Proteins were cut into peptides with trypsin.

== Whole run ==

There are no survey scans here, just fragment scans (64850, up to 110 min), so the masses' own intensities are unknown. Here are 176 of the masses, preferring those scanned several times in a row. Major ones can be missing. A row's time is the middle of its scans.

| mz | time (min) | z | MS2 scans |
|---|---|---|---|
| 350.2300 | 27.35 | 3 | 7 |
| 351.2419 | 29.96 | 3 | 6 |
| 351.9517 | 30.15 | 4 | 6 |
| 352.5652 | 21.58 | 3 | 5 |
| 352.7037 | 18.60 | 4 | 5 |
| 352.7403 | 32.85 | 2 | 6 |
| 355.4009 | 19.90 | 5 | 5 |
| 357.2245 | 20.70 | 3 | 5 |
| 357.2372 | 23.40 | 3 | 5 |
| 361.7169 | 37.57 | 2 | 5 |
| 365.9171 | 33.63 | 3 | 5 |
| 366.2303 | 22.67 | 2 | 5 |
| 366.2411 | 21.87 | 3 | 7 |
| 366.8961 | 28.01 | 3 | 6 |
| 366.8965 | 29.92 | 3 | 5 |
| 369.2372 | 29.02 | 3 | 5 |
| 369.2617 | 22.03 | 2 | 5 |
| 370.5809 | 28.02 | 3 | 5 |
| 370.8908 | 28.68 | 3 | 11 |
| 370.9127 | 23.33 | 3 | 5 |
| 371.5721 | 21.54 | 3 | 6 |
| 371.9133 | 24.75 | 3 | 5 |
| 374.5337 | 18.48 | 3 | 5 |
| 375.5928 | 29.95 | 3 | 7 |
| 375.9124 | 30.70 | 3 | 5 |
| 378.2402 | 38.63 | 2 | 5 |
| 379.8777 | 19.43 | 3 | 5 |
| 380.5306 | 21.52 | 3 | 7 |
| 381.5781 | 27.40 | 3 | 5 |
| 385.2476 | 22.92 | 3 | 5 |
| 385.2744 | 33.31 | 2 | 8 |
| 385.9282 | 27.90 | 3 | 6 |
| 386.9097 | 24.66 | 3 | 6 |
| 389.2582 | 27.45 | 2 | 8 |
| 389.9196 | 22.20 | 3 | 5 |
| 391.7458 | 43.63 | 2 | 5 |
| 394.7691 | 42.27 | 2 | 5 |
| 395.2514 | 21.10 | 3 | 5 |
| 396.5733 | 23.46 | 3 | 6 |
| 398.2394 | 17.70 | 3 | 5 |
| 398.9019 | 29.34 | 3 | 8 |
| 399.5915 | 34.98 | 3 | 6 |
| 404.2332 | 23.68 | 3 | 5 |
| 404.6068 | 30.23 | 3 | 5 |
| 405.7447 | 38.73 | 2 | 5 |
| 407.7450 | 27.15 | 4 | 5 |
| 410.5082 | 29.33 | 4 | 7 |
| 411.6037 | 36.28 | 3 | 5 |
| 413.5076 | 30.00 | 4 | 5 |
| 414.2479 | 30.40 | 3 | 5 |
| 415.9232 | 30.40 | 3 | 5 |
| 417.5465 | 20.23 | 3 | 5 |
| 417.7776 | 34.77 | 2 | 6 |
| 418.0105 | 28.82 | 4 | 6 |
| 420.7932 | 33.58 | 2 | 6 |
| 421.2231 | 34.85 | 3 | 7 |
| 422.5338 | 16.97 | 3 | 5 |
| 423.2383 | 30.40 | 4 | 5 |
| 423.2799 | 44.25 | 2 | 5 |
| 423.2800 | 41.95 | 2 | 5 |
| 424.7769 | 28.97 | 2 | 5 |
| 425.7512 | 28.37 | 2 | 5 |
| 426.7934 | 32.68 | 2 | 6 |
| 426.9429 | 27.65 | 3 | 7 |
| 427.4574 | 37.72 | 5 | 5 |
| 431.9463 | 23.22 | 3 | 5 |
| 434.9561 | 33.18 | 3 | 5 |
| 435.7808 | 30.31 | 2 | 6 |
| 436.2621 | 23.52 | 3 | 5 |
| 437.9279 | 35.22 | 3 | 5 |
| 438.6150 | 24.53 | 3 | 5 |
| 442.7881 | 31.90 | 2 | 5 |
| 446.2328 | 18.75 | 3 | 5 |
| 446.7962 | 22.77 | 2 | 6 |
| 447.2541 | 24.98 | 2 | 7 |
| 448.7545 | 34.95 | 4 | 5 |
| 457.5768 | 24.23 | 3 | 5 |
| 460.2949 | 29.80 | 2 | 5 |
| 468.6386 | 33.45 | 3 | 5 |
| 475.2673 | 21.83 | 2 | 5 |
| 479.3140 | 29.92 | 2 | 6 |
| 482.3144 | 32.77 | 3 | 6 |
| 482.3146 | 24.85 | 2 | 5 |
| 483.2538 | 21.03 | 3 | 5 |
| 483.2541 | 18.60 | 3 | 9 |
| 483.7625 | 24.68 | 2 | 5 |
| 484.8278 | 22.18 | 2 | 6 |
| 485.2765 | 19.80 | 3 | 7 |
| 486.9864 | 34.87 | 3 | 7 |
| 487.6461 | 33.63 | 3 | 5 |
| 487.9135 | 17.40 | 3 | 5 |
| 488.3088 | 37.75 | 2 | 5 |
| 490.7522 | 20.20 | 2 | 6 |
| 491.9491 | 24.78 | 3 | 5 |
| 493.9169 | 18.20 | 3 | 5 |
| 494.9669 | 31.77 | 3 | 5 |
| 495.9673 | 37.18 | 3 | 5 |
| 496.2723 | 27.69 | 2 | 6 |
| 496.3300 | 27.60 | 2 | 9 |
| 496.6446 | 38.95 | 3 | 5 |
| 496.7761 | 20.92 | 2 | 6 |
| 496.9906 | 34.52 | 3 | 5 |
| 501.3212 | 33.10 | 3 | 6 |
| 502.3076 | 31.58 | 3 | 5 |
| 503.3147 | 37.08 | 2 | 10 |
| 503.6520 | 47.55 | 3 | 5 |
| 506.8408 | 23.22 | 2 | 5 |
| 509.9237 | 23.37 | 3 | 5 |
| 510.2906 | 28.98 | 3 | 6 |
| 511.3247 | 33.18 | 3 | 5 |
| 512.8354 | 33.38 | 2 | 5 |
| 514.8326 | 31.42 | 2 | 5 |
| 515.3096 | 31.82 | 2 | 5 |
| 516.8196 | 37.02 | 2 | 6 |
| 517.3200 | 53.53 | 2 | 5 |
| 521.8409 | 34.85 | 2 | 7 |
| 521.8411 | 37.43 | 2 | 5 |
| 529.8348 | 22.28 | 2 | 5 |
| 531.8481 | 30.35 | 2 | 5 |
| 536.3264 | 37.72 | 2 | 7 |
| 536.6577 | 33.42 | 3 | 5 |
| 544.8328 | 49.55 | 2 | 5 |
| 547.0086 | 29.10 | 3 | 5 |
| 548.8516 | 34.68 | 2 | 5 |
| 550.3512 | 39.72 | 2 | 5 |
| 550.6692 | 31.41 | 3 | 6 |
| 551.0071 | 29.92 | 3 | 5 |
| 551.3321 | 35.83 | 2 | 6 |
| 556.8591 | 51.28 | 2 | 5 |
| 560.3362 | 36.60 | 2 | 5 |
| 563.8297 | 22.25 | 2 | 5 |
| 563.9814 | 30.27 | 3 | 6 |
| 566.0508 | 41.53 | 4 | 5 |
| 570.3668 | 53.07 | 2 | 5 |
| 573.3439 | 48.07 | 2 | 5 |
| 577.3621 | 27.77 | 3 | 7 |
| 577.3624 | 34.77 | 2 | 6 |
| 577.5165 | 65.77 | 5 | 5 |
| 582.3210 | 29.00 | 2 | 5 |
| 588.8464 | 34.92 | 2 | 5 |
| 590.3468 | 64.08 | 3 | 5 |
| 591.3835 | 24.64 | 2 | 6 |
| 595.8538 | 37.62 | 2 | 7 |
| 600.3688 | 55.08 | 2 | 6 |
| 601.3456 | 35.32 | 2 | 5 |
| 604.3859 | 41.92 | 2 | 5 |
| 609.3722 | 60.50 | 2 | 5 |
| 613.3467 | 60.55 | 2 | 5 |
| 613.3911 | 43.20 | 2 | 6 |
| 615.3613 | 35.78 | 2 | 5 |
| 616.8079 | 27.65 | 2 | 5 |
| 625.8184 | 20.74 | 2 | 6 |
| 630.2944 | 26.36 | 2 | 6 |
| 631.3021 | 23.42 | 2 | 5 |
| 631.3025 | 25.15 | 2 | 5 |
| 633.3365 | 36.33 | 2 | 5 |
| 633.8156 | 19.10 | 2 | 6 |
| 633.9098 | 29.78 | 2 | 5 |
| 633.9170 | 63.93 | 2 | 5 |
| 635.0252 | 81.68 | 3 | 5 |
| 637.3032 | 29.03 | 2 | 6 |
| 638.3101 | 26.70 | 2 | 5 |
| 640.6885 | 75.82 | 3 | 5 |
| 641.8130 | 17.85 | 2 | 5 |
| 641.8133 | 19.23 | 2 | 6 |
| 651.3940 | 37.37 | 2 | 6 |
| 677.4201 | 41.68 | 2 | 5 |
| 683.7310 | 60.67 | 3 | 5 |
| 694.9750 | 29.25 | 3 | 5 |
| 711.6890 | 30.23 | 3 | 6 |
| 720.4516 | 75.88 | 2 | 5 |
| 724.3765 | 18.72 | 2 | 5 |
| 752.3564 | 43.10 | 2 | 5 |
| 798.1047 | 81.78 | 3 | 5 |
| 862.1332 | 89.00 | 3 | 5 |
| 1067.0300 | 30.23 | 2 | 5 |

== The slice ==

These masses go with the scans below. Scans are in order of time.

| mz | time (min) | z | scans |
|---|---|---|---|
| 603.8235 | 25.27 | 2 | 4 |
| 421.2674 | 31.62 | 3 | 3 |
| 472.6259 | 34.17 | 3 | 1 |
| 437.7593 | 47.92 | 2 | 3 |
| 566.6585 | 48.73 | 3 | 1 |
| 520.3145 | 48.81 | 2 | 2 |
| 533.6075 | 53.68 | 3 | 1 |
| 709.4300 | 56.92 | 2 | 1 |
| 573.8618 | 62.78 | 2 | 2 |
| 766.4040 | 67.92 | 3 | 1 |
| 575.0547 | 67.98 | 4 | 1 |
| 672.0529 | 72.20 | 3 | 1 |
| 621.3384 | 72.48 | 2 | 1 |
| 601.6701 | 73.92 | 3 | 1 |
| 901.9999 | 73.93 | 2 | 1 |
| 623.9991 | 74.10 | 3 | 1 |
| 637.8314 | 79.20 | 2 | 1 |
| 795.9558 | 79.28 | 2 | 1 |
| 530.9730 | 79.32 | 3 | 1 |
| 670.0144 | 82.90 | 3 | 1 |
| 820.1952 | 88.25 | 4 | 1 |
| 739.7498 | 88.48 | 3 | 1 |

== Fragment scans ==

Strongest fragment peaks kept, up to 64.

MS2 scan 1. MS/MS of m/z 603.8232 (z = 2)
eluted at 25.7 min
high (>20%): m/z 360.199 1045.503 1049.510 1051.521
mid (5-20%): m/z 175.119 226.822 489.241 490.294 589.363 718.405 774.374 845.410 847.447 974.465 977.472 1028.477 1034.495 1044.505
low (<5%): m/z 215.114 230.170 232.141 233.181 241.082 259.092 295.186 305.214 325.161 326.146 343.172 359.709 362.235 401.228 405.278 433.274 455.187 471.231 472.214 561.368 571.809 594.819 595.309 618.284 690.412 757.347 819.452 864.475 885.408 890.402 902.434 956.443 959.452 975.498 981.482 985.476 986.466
Candidates, best first:
1. [TMTpro]-GAGVEEQGR | 0.99
Explained peaks: y1 at 175.12, y2 at 232.14, y3 at 360.20, y4 at 489.24, y5 at 618.28, y7 at 774.37, y8 at 845.41, b1 at 362.24, b2 at 433.27, b3 at 490.29, b4 at 589.36, b5 at 718.41, b6 at 847.45, b7 at 975.50, y2-NH3 at 215.11, y3-NH3 at 343.17, y4-H2O at 471.23, y4-NH3 at 472.21, y7-NH3 at 757.35, a2 at 405.28, a4 at 561.37, a5 at 690.41, a6 at 819.45, precursor-H2O++ at 594.82, precursor-NH3++ at 595.31, intact tag at 305.21

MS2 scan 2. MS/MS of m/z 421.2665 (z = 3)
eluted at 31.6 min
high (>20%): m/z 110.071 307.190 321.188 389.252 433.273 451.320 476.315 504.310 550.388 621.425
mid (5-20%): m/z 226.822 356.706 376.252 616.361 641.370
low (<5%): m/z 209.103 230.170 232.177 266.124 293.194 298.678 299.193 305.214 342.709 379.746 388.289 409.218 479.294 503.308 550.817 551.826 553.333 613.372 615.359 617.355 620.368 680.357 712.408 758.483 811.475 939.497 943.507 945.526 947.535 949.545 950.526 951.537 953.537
Candidates, best first:
1. [TMTpro]-AGAHAVK[TMTpro] | 0.99
Explained peaks: y1 at 451.32, y2 at 550.39, y3 at 621.43, y4 at 758.48, y4++ at 379.75, b1 at 376.25, b2 at 433.27, b3 at 504.31, b4 at 641.37, b4++ at 321.19, b5 at 712.41, b5++ at 356.71, b6 at 811.48, a3 at 476.32, a4 at 613.37, int AH at 209.10, int GAH at 266.12, Imm-H at 110.07, intact tag at 305.21

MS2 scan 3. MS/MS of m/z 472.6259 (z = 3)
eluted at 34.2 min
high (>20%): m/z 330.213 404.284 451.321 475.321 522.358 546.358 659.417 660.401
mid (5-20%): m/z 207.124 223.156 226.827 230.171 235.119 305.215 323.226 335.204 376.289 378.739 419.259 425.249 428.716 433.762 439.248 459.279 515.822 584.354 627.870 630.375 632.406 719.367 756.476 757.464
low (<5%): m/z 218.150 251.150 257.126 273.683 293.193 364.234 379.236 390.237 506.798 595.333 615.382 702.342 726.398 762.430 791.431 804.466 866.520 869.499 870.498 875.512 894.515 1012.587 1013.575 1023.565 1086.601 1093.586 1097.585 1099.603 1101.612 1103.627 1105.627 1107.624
Candidates, best first:
1. [TMTpro]-VAANPHAK[TMTpro] | 0.99
Explained peaks: y1 at 451.32, y2 at 522.36, y3 at 659.42, y3++ at 330.21, y4 at 756.48, y4++ at 378.74, y7 at 1012.59, y7++ at 506.80, b1 at 404.28, b2 at 475.32, b3 at 546.36, b4 at 660.40, b6 at 894.52, b6-NH3++ at 439.25, a1 at 376.29, a4 at 632.41, a6 at 866.52, int PH-CO at 207.12, int PH at 235.12, int AAN at 257.13, intact tag at 305.22

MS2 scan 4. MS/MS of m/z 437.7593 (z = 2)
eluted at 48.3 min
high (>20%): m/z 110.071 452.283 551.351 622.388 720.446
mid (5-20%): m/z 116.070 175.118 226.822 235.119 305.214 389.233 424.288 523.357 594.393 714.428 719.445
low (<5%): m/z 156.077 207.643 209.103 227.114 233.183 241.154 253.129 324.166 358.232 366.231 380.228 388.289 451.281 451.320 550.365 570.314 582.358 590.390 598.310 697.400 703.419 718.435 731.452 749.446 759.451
Candidates, best first: no confident match

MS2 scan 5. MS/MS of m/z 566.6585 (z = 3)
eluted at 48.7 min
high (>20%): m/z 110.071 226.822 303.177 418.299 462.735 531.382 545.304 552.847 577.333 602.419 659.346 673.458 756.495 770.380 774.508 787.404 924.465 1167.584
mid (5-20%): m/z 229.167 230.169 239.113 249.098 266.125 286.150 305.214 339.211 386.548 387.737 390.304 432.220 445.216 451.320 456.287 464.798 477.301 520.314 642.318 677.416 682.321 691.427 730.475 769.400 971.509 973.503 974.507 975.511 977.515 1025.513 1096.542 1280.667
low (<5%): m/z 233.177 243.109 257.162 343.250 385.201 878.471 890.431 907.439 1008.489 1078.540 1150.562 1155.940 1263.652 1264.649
Candidates, best first:
1. [TMTpro]-IIAATHQNLEQR | 0.99
Explained peaks: y2 at 303.18, y3 at 432.22, y4 at 545.30, y5 at 659.35, y6 at 787.40, y7 at 924.47, y7++ at 462.74, y8 at 1025.51, y9 at 1096.54, y10 at 1167.58, y11 at 1280.67, b1 at 418.30, b2 at 531.38, b3 at 602.42, b4 at 673.46, b5 at 774.51, b6++ at 456.29, b7++ at 520.31, b8++ at 577.33, y2-NH3 at 286.15, y5-NH3 at 642.32, y6-H2O at 769.40, y6-NH3 at 770.38, y6-H2O++ at 385.20, y7-NH3 at 907.44, y8-NH3 at 1008.49, y9-H2O at 1078.54, y10-NH3 at 1150.56, y11-NH3 at 1263.65, b5-H2O at 756.50, a1 at 390.30, int TH at 239.11, int QN at 243.11, int HQ at 266.13, Imm-H at 110.07, intact tag at 305.21, y11-NH3 isotope at 1264.65

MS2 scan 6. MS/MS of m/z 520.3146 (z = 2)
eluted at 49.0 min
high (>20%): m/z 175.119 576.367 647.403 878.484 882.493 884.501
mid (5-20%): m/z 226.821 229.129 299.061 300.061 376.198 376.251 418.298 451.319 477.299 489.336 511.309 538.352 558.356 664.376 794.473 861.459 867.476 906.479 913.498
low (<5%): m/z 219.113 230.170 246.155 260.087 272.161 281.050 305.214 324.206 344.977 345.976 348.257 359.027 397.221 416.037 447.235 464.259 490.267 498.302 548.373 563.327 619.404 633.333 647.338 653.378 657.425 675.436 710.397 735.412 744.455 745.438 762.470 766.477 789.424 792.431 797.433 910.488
Candidates, best first:
1. [TMTpro]-ATVAFAR | 0.99
Explained peaks: y1 at 175.12, y2 at 246.16, y4 at 464.26, y5 at 563.33, y6 at 664.38, b1 at 376.25, b2 at 477.30, b3 at 576.37, b4 at 647.40, b5 at 794.47, y2-NH3 at 229.13, y3-NH3 at 376.20, y4-NH3 at 447.24, b3-H2O at 558.36, a1 at 348.26, a3 at 548.37, a4 at 619.40, a5 at 766.48, precursor-H2O++ at 511.31, int TVA at 272.16, intact tag at 305.21
Looks chimeric with: [TMTpro]-IASVSSGDSK[TMTpro], charge 3, m/z 520.30; its peaks: y1 at 451.32, b2 at 489.34, y2 at 538.35, y3 at 653.38, b4 at 675.44, y4 at 710.40, b5 at 762.47, y5 at 797.43

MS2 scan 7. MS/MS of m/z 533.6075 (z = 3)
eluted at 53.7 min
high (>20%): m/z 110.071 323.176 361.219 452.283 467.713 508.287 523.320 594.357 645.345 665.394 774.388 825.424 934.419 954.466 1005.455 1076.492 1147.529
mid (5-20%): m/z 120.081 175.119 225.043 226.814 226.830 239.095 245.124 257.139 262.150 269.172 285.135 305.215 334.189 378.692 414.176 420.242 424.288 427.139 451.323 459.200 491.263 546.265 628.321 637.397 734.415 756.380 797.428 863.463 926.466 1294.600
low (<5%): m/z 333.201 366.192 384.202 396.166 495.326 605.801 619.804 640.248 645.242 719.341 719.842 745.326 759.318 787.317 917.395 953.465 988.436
Candidates, best first:
1. [TMTpro]-FAAAC[Carbamidomethyl]EHFVSR | 0.99
Explained peaks: y1 at 175.12, y2 at 262.15, y3 at 361.22, y4 at 508.29, y5 at 645.35, y5++ at 323.18, y6 at 774.39, y7 at 934.42, y7++ at 467.71, y8 at 1005.46, y9 at 1076.49, y10 at 1147.53, b1 at 452.28, b2 at 523.32, b3 at 594.36, b4 at 665.39, b5 at 825.42, b6 at 954.47, b7++ at 546.27, b8++ at 619.80, y2-NH3 at 245.12, y4-NH3 at 491.26, y5-NH3 at 628.32, y6-H2O at 756.38, y6-H2O++ at 378.69, y7-NH3 at 917.40, y7-NH3++ at 459.20, y8-NH3 at 988.44, a1 at 424.29, a2 at 495.33, a4 at 637.40, a5 at 797.43, a6 at 926.47, int HF-CO at 257.14, int HF at 285.14, int HFV at 384.20, int EHF-H2O at 396.17, int EHF at 414.18, int C[Carbamidomethyl]EH at 427.14, Imm-H at 110.07, Imm-F at 120.08, intact tag at 305.22

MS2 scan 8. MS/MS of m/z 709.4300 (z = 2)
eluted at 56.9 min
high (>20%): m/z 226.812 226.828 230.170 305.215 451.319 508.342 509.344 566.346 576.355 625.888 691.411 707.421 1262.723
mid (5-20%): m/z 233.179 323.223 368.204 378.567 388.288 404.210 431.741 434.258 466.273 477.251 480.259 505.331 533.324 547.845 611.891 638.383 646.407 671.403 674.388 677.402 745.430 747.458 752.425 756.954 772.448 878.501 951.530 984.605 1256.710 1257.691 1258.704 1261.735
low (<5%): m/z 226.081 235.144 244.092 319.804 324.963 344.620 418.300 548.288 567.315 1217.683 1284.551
Candidates, best first:
1. [TMTpro]-EVITGYK[TMTpro] | 0.55
Explained peaks: y1 at 451.32, y3 at 671.40, y4 at 772.45, y6 at 984.61, b1 at 434.26, b2 at 533.32, b3 at 646.41, b4 at 747.46, a2 at 505.33, intact tag at 305.22

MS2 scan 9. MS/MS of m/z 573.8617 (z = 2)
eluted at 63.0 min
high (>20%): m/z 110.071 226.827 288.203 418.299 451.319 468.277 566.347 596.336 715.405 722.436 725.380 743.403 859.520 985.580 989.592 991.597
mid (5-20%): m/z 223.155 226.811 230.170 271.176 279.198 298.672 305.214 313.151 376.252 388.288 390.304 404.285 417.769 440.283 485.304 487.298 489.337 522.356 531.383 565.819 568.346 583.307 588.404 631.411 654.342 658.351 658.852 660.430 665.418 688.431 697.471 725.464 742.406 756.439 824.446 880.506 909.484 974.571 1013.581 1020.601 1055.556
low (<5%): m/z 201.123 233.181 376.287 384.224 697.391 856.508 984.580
Candidates, best first: no peptide assigned

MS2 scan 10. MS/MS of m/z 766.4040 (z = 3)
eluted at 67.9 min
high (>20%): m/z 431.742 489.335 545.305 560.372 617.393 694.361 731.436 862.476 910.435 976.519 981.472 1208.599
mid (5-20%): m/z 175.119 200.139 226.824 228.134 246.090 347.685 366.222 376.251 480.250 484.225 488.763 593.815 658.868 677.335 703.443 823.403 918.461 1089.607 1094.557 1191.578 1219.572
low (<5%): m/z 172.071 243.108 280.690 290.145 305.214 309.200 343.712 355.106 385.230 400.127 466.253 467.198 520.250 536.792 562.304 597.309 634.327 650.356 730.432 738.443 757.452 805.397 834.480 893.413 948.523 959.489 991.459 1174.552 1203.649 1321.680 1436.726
Candidates, best first:
1. [TMTpro]-ALAGNMNINLASEPIGHDR | 0.99
Explained peaks: y1 at 175.12, y2 at 290.15, y4 at 484.23, y5 at 597.31, y6 at 694.36, y6++ at 347.69, y7 at 823.40, y8 at 910.44, y9 at 981.47, y10 at 1094.56, y11 at 1208.60, y12 at 1321.68, b1 at 376.25, b2 at 489.34, b3 at 560.37, b4 at 617.39, b5 at 731.44, b6 at 862.48, b7 at 976.52, b8 at 1089.61, b9 at 1203.65, y4-NH3 at 467.20, y6-NH3 at 677.34, y7-H2O at 805.40, y8-NH3 at 893.41, y11-NH3 at 1191.58, b7-NH3 at 959.49, a5 at 703.44, a6 at 834.48, a7 at 948.52, int GN at 172.07, int NI-CO at 200.14, int NI at 228.13, int AGN at 243.11, int NM at 246.09, int PIGHD at 520.25, intact tag at 305.21

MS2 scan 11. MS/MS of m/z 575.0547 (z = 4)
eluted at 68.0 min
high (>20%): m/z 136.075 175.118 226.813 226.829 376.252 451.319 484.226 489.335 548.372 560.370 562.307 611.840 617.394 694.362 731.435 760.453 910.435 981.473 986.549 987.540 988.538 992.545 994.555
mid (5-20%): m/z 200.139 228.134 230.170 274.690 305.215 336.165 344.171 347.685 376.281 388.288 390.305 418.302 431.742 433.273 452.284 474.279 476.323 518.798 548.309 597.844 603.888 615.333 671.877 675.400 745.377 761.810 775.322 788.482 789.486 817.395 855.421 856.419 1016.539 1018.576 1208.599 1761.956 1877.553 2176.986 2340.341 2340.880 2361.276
Same neutral mass as scan 10, in a different charge state and at about the same time. Shared peaks include that scan's b5, y1, y4, y6, y6++, y8, y9 and y11.
Candidates, best first:
1. [TMTpro]-ALAGNMNINLASEPIGHDR | 0.99
Explained peaks: y1 at 175.12, y4 at 484.23, y6 at 694.36, y6++ at 347.69, y8 at 910.44, y9 at 981.47, y11 at 1208.60, b1 at 376.25, b2 at 489.34, b3 at 560.37, b4 at 617.39, b5 at 731.44, intact tag at 305.22

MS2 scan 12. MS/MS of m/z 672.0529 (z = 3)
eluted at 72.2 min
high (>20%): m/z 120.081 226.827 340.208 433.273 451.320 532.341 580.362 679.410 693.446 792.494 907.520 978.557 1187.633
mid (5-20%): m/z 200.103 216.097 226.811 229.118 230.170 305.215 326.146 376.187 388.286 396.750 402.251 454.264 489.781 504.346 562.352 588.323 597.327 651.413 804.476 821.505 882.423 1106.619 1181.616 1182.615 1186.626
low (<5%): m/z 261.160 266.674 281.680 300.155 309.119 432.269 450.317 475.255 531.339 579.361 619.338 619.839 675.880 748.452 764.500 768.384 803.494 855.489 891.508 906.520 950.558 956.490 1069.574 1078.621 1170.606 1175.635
Candidates, best first:
1. [TMTpro]-QVFLDAQSQLEK[TMTpro] | 0.99
Explained peaks: y1 at 451.32, y2 at 580.36, y3 at 693.45, y4 at 821.51, b1 at 433.27, b2 at 532.34, b3 at 679.41, b4 at 792.49, b5 at 907.52, b6 at 978.56, b7 at 1106.62, y2-H2O at 562.35, y2-H2O++ at 281.68, y4-H2O at 803.49, y4-NH3 at 804.48, y4-H2O++ at 402.25, y5-NH3 at 891.51, b8-H2O at 1175.64, a2 at 504.35, a3 at 651.41, a4 at 764.50, a6 at 950.56, a7 at 1078.62, int AQ at 200.10, int QS at 216.10, int LD at 229.12, int FL at 261.16, int LDA at 300.16, int FLD at 376.19, int VFLD at 475.26, Imm-F at 120.08, intact tag at 305.22

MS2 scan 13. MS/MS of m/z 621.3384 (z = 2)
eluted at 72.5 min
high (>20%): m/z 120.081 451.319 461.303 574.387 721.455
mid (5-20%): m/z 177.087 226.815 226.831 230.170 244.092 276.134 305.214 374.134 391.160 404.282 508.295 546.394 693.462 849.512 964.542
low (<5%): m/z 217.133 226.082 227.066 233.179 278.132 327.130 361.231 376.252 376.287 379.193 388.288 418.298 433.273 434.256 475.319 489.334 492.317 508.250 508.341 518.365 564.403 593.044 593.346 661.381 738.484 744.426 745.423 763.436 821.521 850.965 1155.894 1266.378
Candidates, best first:
1. [TMTpro]-VGLFQDTSA | 0.99
Explained peaks: y2 at 177.09, y3 at 278.13, b1 at 404.28, b2 at 461.30, b3 at 574.39, b4 at 721.46, b5 at 849.51, b6 at 964.54, a1 at 376.29, a3 at 546.39, a4 at 693.46, a5 at 821.52, int QD at 244.09, int FQ at 276.13, int FQD at 391.16, Imm-F at 120.08, intact tag at 305.21

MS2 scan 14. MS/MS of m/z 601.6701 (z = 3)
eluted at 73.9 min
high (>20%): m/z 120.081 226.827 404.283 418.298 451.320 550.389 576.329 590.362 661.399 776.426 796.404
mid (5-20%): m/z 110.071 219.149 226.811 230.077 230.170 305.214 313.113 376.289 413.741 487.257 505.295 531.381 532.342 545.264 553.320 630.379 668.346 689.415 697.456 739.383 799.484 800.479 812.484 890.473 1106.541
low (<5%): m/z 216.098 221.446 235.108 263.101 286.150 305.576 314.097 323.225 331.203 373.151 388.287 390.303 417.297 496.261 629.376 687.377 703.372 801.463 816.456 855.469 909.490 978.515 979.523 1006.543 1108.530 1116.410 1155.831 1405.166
Candidates, best first:
1. [TMTpro]-VWADNTDFVK[TMTpro] | 0.99
Explained peaks: y1 at 451.32, y2 at 550.39, y3 at 697.46, y4 at 812.48, b1 at 404.28, b2 at 590.36, b3 at 661.40, b4 at 776.43, b5 at 890.47, b7 at 1106.54, a1 at 376.29, int NT at 216.10, int DN at 230.08, int DF-CO at 235.11, int DF at 263.10, int WAD at 373.15, Imm-F at 120.08, intact tag at 305.21

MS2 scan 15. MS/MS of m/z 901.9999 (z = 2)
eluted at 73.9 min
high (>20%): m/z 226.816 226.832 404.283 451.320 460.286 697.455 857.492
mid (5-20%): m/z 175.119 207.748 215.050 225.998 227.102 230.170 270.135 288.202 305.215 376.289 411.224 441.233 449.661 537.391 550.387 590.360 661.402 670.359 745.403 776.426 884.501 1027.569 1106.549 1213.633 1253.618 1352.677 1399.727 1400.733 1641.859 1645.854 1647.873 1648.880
Same neutral mass as scan 14, in a different charge state and at about the same time. The peaks in common include that scan's b1, b2, b3, b4, b7, y1, y2 and y3.
Candidates, best first:
1. [TMTpro]-VWADNTDFVK[TMTpro] | 0.99
Explained peaks: y1 at 451.32, y2 at 550.39, y3 at 697.46, y6 at 1027.57, y8 at 1213.63, y9 at 1399.73, b1 at 404.28, b2 at 590.36, b3 at 661.40, b4 at 776.43, b7 at 1106.55, b8 at 1253.62, b9 at 1352.68, a1 at 376.29, intact tag at 305.22, y9 isotope at 1400.73

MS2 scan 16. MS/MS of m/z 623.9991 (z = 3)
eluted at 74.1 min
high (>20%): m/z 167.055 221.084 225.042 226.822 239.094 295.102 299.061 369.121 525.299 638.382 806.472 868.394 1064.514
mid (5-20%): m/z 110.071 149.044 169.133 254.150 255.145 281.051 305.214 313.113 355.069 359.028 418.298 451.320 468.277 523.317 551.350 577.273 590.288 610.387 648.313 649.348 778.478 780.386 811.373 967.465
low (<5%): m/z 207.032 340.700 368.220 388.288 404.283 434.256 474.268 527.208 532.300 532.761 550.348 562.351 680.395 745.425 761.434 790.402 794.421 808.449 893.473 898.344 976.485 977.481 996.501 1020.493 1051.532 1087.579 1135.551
Candidates, best first:
1. [TMTpro]-YGLPAPVGYACTTPR | 0.99
Explained peaks: y4 at 474.27, y5 at 577.27, y6 at 648.31, y7 at 811.37, y8 at 868.39, y9 at 967.47, y10 at 1064.51, y10++ at 532.76, y11 at 1135.55, b1 at 468.28, b2 at 525.30, b3 at 638.38, b5 at 806.47, y2-NH3 at 255.15, a3 at 610.39, a5 at 778.48, int PVG at 254.15, intact tag at 305.21

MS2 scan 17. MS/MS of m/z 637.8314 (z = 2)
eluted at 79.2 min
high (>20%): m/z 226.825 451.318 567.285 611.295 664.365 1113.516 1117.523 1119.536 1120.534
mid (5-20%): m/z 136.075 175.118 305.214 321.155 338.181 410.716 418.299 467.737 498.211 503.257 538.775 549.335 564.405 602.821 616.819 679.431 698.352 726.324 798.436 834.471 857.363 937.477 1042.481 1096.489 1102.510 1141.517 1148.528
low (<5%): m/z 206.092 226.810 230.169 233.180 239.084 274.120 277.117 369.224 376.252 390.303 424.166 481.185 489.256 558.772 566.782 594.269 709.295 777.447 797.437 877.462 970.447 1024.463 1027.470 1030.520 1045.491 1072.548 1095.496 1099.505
Candidates, best first:
1. [TMTpro]-LMDLGCYR | 0.99
Explained peaks: y1 at 175.12, y2 at 338.18, y4 at 498.21, y5 at 611.30, y6 at 726.32, y7 at 857.36, b1 at 418.30, b2 at 549.34, b3 at 664.37, b4 at 777.45, b5 at 834.47, b6 at 937.48, y2-NH3 at 321.16, y3-NH3 at 424.17, y4-NH3 at 481.19, y5-NH3 at 594.27, y6-NH3 at 709.30, a1 at 390.30, int LGC at 274.12, Imm-Y at 136.08, intact tag at 305.21

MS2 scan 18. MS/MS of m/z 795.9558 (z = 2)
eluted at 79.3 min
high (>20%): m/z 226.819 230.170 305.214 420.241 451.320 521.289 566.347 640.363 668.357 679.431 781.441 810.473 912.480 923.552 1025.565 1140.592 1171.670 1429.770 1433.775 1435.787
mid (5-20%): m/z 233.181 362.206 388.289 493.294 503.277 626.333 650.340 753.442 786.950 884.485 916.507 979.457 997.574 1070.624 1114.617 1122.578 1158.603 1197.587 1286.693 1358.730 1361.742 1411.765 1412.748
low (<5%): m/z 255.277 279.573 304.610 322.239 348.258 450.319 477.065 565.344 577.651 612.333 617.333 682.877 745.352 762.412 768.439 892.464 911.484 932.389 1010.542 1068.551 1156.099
Candidates, best first:
1. [TMTpro]-DTFLMIDK[TMTpro] | 0.99
Explained peaks: y1 at 451.32, y2 at 566.35, y3 at 679.43, y4 at 810.47, y5 at 923.55, y6 at 1070.62, y7 at 1171.67, b1 at 420.24, b2 at 521.29, b3 at 668.36, b4 at 781.44, b5 at 912.48, b6 at 1025.57, b7 at 1140.59, b2-H2O at 503.28, b3-H2O at 650.34, b7-H2O at 1122.58, a2 at 493.29, a3 at 640.36, a4 at 753.44, a5 at 884.49, a6 at 997.57, precursor-H2O++ at 786.95, int TFL at 362.21, intact tag at 305.21

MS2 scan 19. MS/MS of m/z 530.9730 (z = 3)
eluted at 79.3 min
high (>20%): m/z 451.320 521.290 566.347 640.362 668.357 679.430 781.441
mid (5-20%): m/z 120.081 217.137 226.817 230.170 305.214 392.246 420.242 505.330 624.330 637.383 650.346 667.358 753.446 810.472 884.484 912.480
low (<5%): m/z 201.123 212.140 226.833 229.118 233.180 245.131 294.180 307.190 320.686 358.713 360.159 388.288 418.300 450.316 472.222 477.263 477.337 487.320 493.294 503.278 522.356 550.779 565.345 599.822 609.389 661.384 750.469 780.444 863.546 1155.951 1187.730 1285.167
The same neutral mass as scan 18, in a different charge state and at about the same time. Recurring here: that scan's b2, b3, b4, b5, y1, y2, y3 and y4.
Candidates, best first:
1. [TMTpro]-DTFLMIDK[TMTpro] | 0.99
Explained peaks: y1 at 451.32, y2 at 566.35, y3 at 679.43, y4 at 810.47, b1 at 420.24, b2 at 521.29, b3 at 668.36, b4 at 781.44, b5 at 912.48, b2-H2O at 503.28, b3-H2O at 650.35, a1 at 392.25, a2 at 493.29, a3 at 640.36, a4 at 753.45, a5 at 884.48, int ID-CO at 201.12, int LM-CO at 217.14, int ID at 229.12, int LM at 245.13, int MID at 360.16, Imm-F at 120.08, intact tag at 305.21

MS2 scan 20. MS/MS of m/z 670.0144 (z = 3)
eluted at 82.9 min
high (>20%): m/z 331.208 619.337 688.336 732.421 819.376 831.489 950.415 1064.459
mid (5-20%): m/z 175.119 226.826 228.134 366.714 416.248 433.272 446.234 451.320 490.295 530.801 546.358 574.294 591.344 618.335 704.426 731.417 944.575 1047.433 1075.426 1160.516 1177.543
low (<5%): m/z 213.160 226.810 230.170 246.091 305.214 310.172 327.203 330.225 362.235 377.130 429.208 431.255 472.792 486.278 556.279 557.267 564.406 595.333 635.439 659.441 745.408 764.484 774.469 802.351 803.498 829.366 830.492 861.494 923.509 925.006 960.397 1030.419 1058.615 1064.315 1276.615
Candidates, best first:
1. [TMTpro]-GAGEIVLNMMNQDGVR | 0.99
Explained peaks: y1 at 175.12, y3 at 331.21, y4 at 446.23, y5 at 574.29, y6 at 688.34, y7 at 819.38, y8 at 950.42, y9 at 1064.46, y10 at 1177.54, y11 at 1276.62, b1 at 362.24, b2 at 433.27, b3 at 490.30, b4 at 619.34, b5 at 732.42, b6 at 831.49, b7 at 944.58, b8 at 1058.62, y4-NH3 at 429.21, y5-H2O at 556.28, y5-NH3 at 557.27, y7-NH3 at 802.35, y9-NH3 at 1047.43, y10-NH3 at 1160.52, a4 at 591.34, a5 at 704.43, a6 at 803.50, int IV at 213.16, int LN at 228.13, int NM at 246.09, int VLN at 327.20, int NMM at 377.13, intact tag at 305.21
Looks chimeric with: [TMTpro]-GALIDSQAAIEALK[TMTpro], charge 3, m/z 670.07; its peaks: y1 at 451.32, b3 at 546.36, y2 at 564.41, y3 at 635.44, b4 at 659.44, y4 at 764.48, b5 at 774.47, b6 at 861.49

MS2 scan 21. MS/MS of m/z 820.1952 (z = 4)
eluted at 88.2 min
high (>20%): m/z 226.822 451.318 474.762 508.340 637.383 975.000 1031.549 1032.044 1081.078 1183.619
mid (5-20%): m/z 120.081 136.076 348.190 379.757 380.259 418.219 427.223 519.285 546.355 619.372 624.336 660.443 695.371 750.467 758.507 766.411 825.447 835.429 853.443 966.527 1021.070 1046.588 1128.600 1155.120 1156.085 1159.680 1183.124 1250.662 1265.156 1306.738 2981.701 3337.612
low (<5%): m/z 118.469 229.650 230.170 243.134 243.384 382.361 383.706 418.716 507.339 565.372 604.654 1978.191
Candidates, best first:
1. [TMTpro]-STMAASLAEAPTLRDELVFGYLEGK[TMTpro] | 0.99
Explained peaks: y1 at 451.32, y2 at 508.34, y3 at 637.38, y4 at 750.47, y15++ at 1021.07, b3 at 624.34, b4 at 695.37, b5 at 766.41, b6 at 853.44, b7 at 966.53, b16++ at 975.00, b17++ at 1031.55, b18++ at 1081.08, b20++ at 1183.12, y3-H2O at 619.37, b6-H2O at 835.43, a6 at 825.45, int EL at 243.13, Imm-F at 120.08, Imm-Y at 136.08, b17++ isotope at 1032.04, b20++ isotope at 1183.62

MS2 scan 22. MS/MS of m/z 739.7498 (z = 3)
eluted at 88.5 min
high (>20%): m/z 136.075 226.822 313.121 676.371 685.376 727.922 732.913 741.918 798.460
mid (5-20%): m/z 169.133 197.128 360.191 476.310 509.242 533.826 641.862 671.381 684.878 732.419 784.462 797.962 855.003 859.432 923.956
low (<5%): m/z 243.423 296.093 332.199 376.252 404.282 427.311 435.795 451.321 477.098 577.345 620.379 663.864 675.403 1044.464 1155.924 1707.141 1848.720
Candidates, best first:
1. [TMTpro]-VK[TMTpro]DDSESLLLPVYM | 0.99
Explained peaks: y2 at 313.12, y4 at 509.24, b1 at 404.28, b3++ at 476.31, b4++ at 533.83, b6++ at 641.86, b7++ at 685.38, b8++ at 741.92, b9++ at 798.46, b10++ at 855.00, b7-H2O++ at 676.37, b8-H2O++ at 732.91, int PV-CO at 169.13, int PV at 197.13, int PVY at 360.19, Imm-Y at 136.08

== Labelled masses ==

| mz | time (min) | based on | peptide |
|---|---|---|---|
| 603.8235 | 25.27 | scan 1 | [TMTpro]-GAGVEEQGR |
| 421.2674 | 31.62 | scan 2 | [TMTpro]-AGAHAVK[TMTpro] |
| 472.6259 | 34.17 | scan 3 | [TMTpro]-VAANPHAK[TMTpro] |
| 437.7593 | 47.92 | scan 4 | not assigned |
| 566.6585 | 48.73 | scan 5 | [TMTpro]-IIAATHQNLEQR |
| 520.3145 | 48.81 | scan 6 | [TMTpro]-ATVAFAR |
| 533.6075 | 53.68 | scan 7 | [TMTpro]-FAAAC[Carbamidomethyl]EHFVSR |
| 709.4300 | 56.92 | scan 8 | [TMTpro]-EVITGYK[TMTpro] (uncertain) |
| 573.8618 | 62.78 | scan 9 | not assigned |
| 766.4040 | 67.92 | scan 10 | [TMTpro]-ALAGNMNINLASEPIGHDR |
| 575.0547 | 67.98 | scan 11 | [TMTpro]-ALAGNMNINLASEPIGHDR |
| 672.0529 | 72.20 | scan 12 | [TMTpro]-QVFLDAQSQLEK[TMTpro] |
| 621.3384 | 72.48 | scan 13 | [TMTpro]-VGLFQDTSA |
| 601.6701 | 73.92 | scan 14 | [TMTpro]-VWADNTDFVK[TMTpro] |
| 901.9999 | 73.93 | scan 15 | [TMTpro]-VWADNTDFVK[TMTpro] |
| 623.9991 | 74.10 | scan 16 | [TMTpro]-YGLPAPVGYACTTPR |
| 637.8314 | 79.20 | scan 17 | [TMTpro]-LMDLGCYR |
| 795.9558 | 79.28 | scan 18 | [TMTpro]-DTFLMIDK[TMTpro] |
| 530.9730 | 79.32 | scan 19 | [TMTpro]-DTFLMIDK[TMTpro] |
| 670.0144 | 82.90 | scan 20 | [TMTpro]-GAGEIVLNMMNQDGVR |
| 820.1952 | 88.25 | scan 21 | [TMTpro]-STMAASLAEAPTLRDELVFGYLEGK[TMTpro] |
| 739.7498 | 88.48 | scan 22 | [TMTpro]-VK[TMTpro]DDSESLLLPVYM |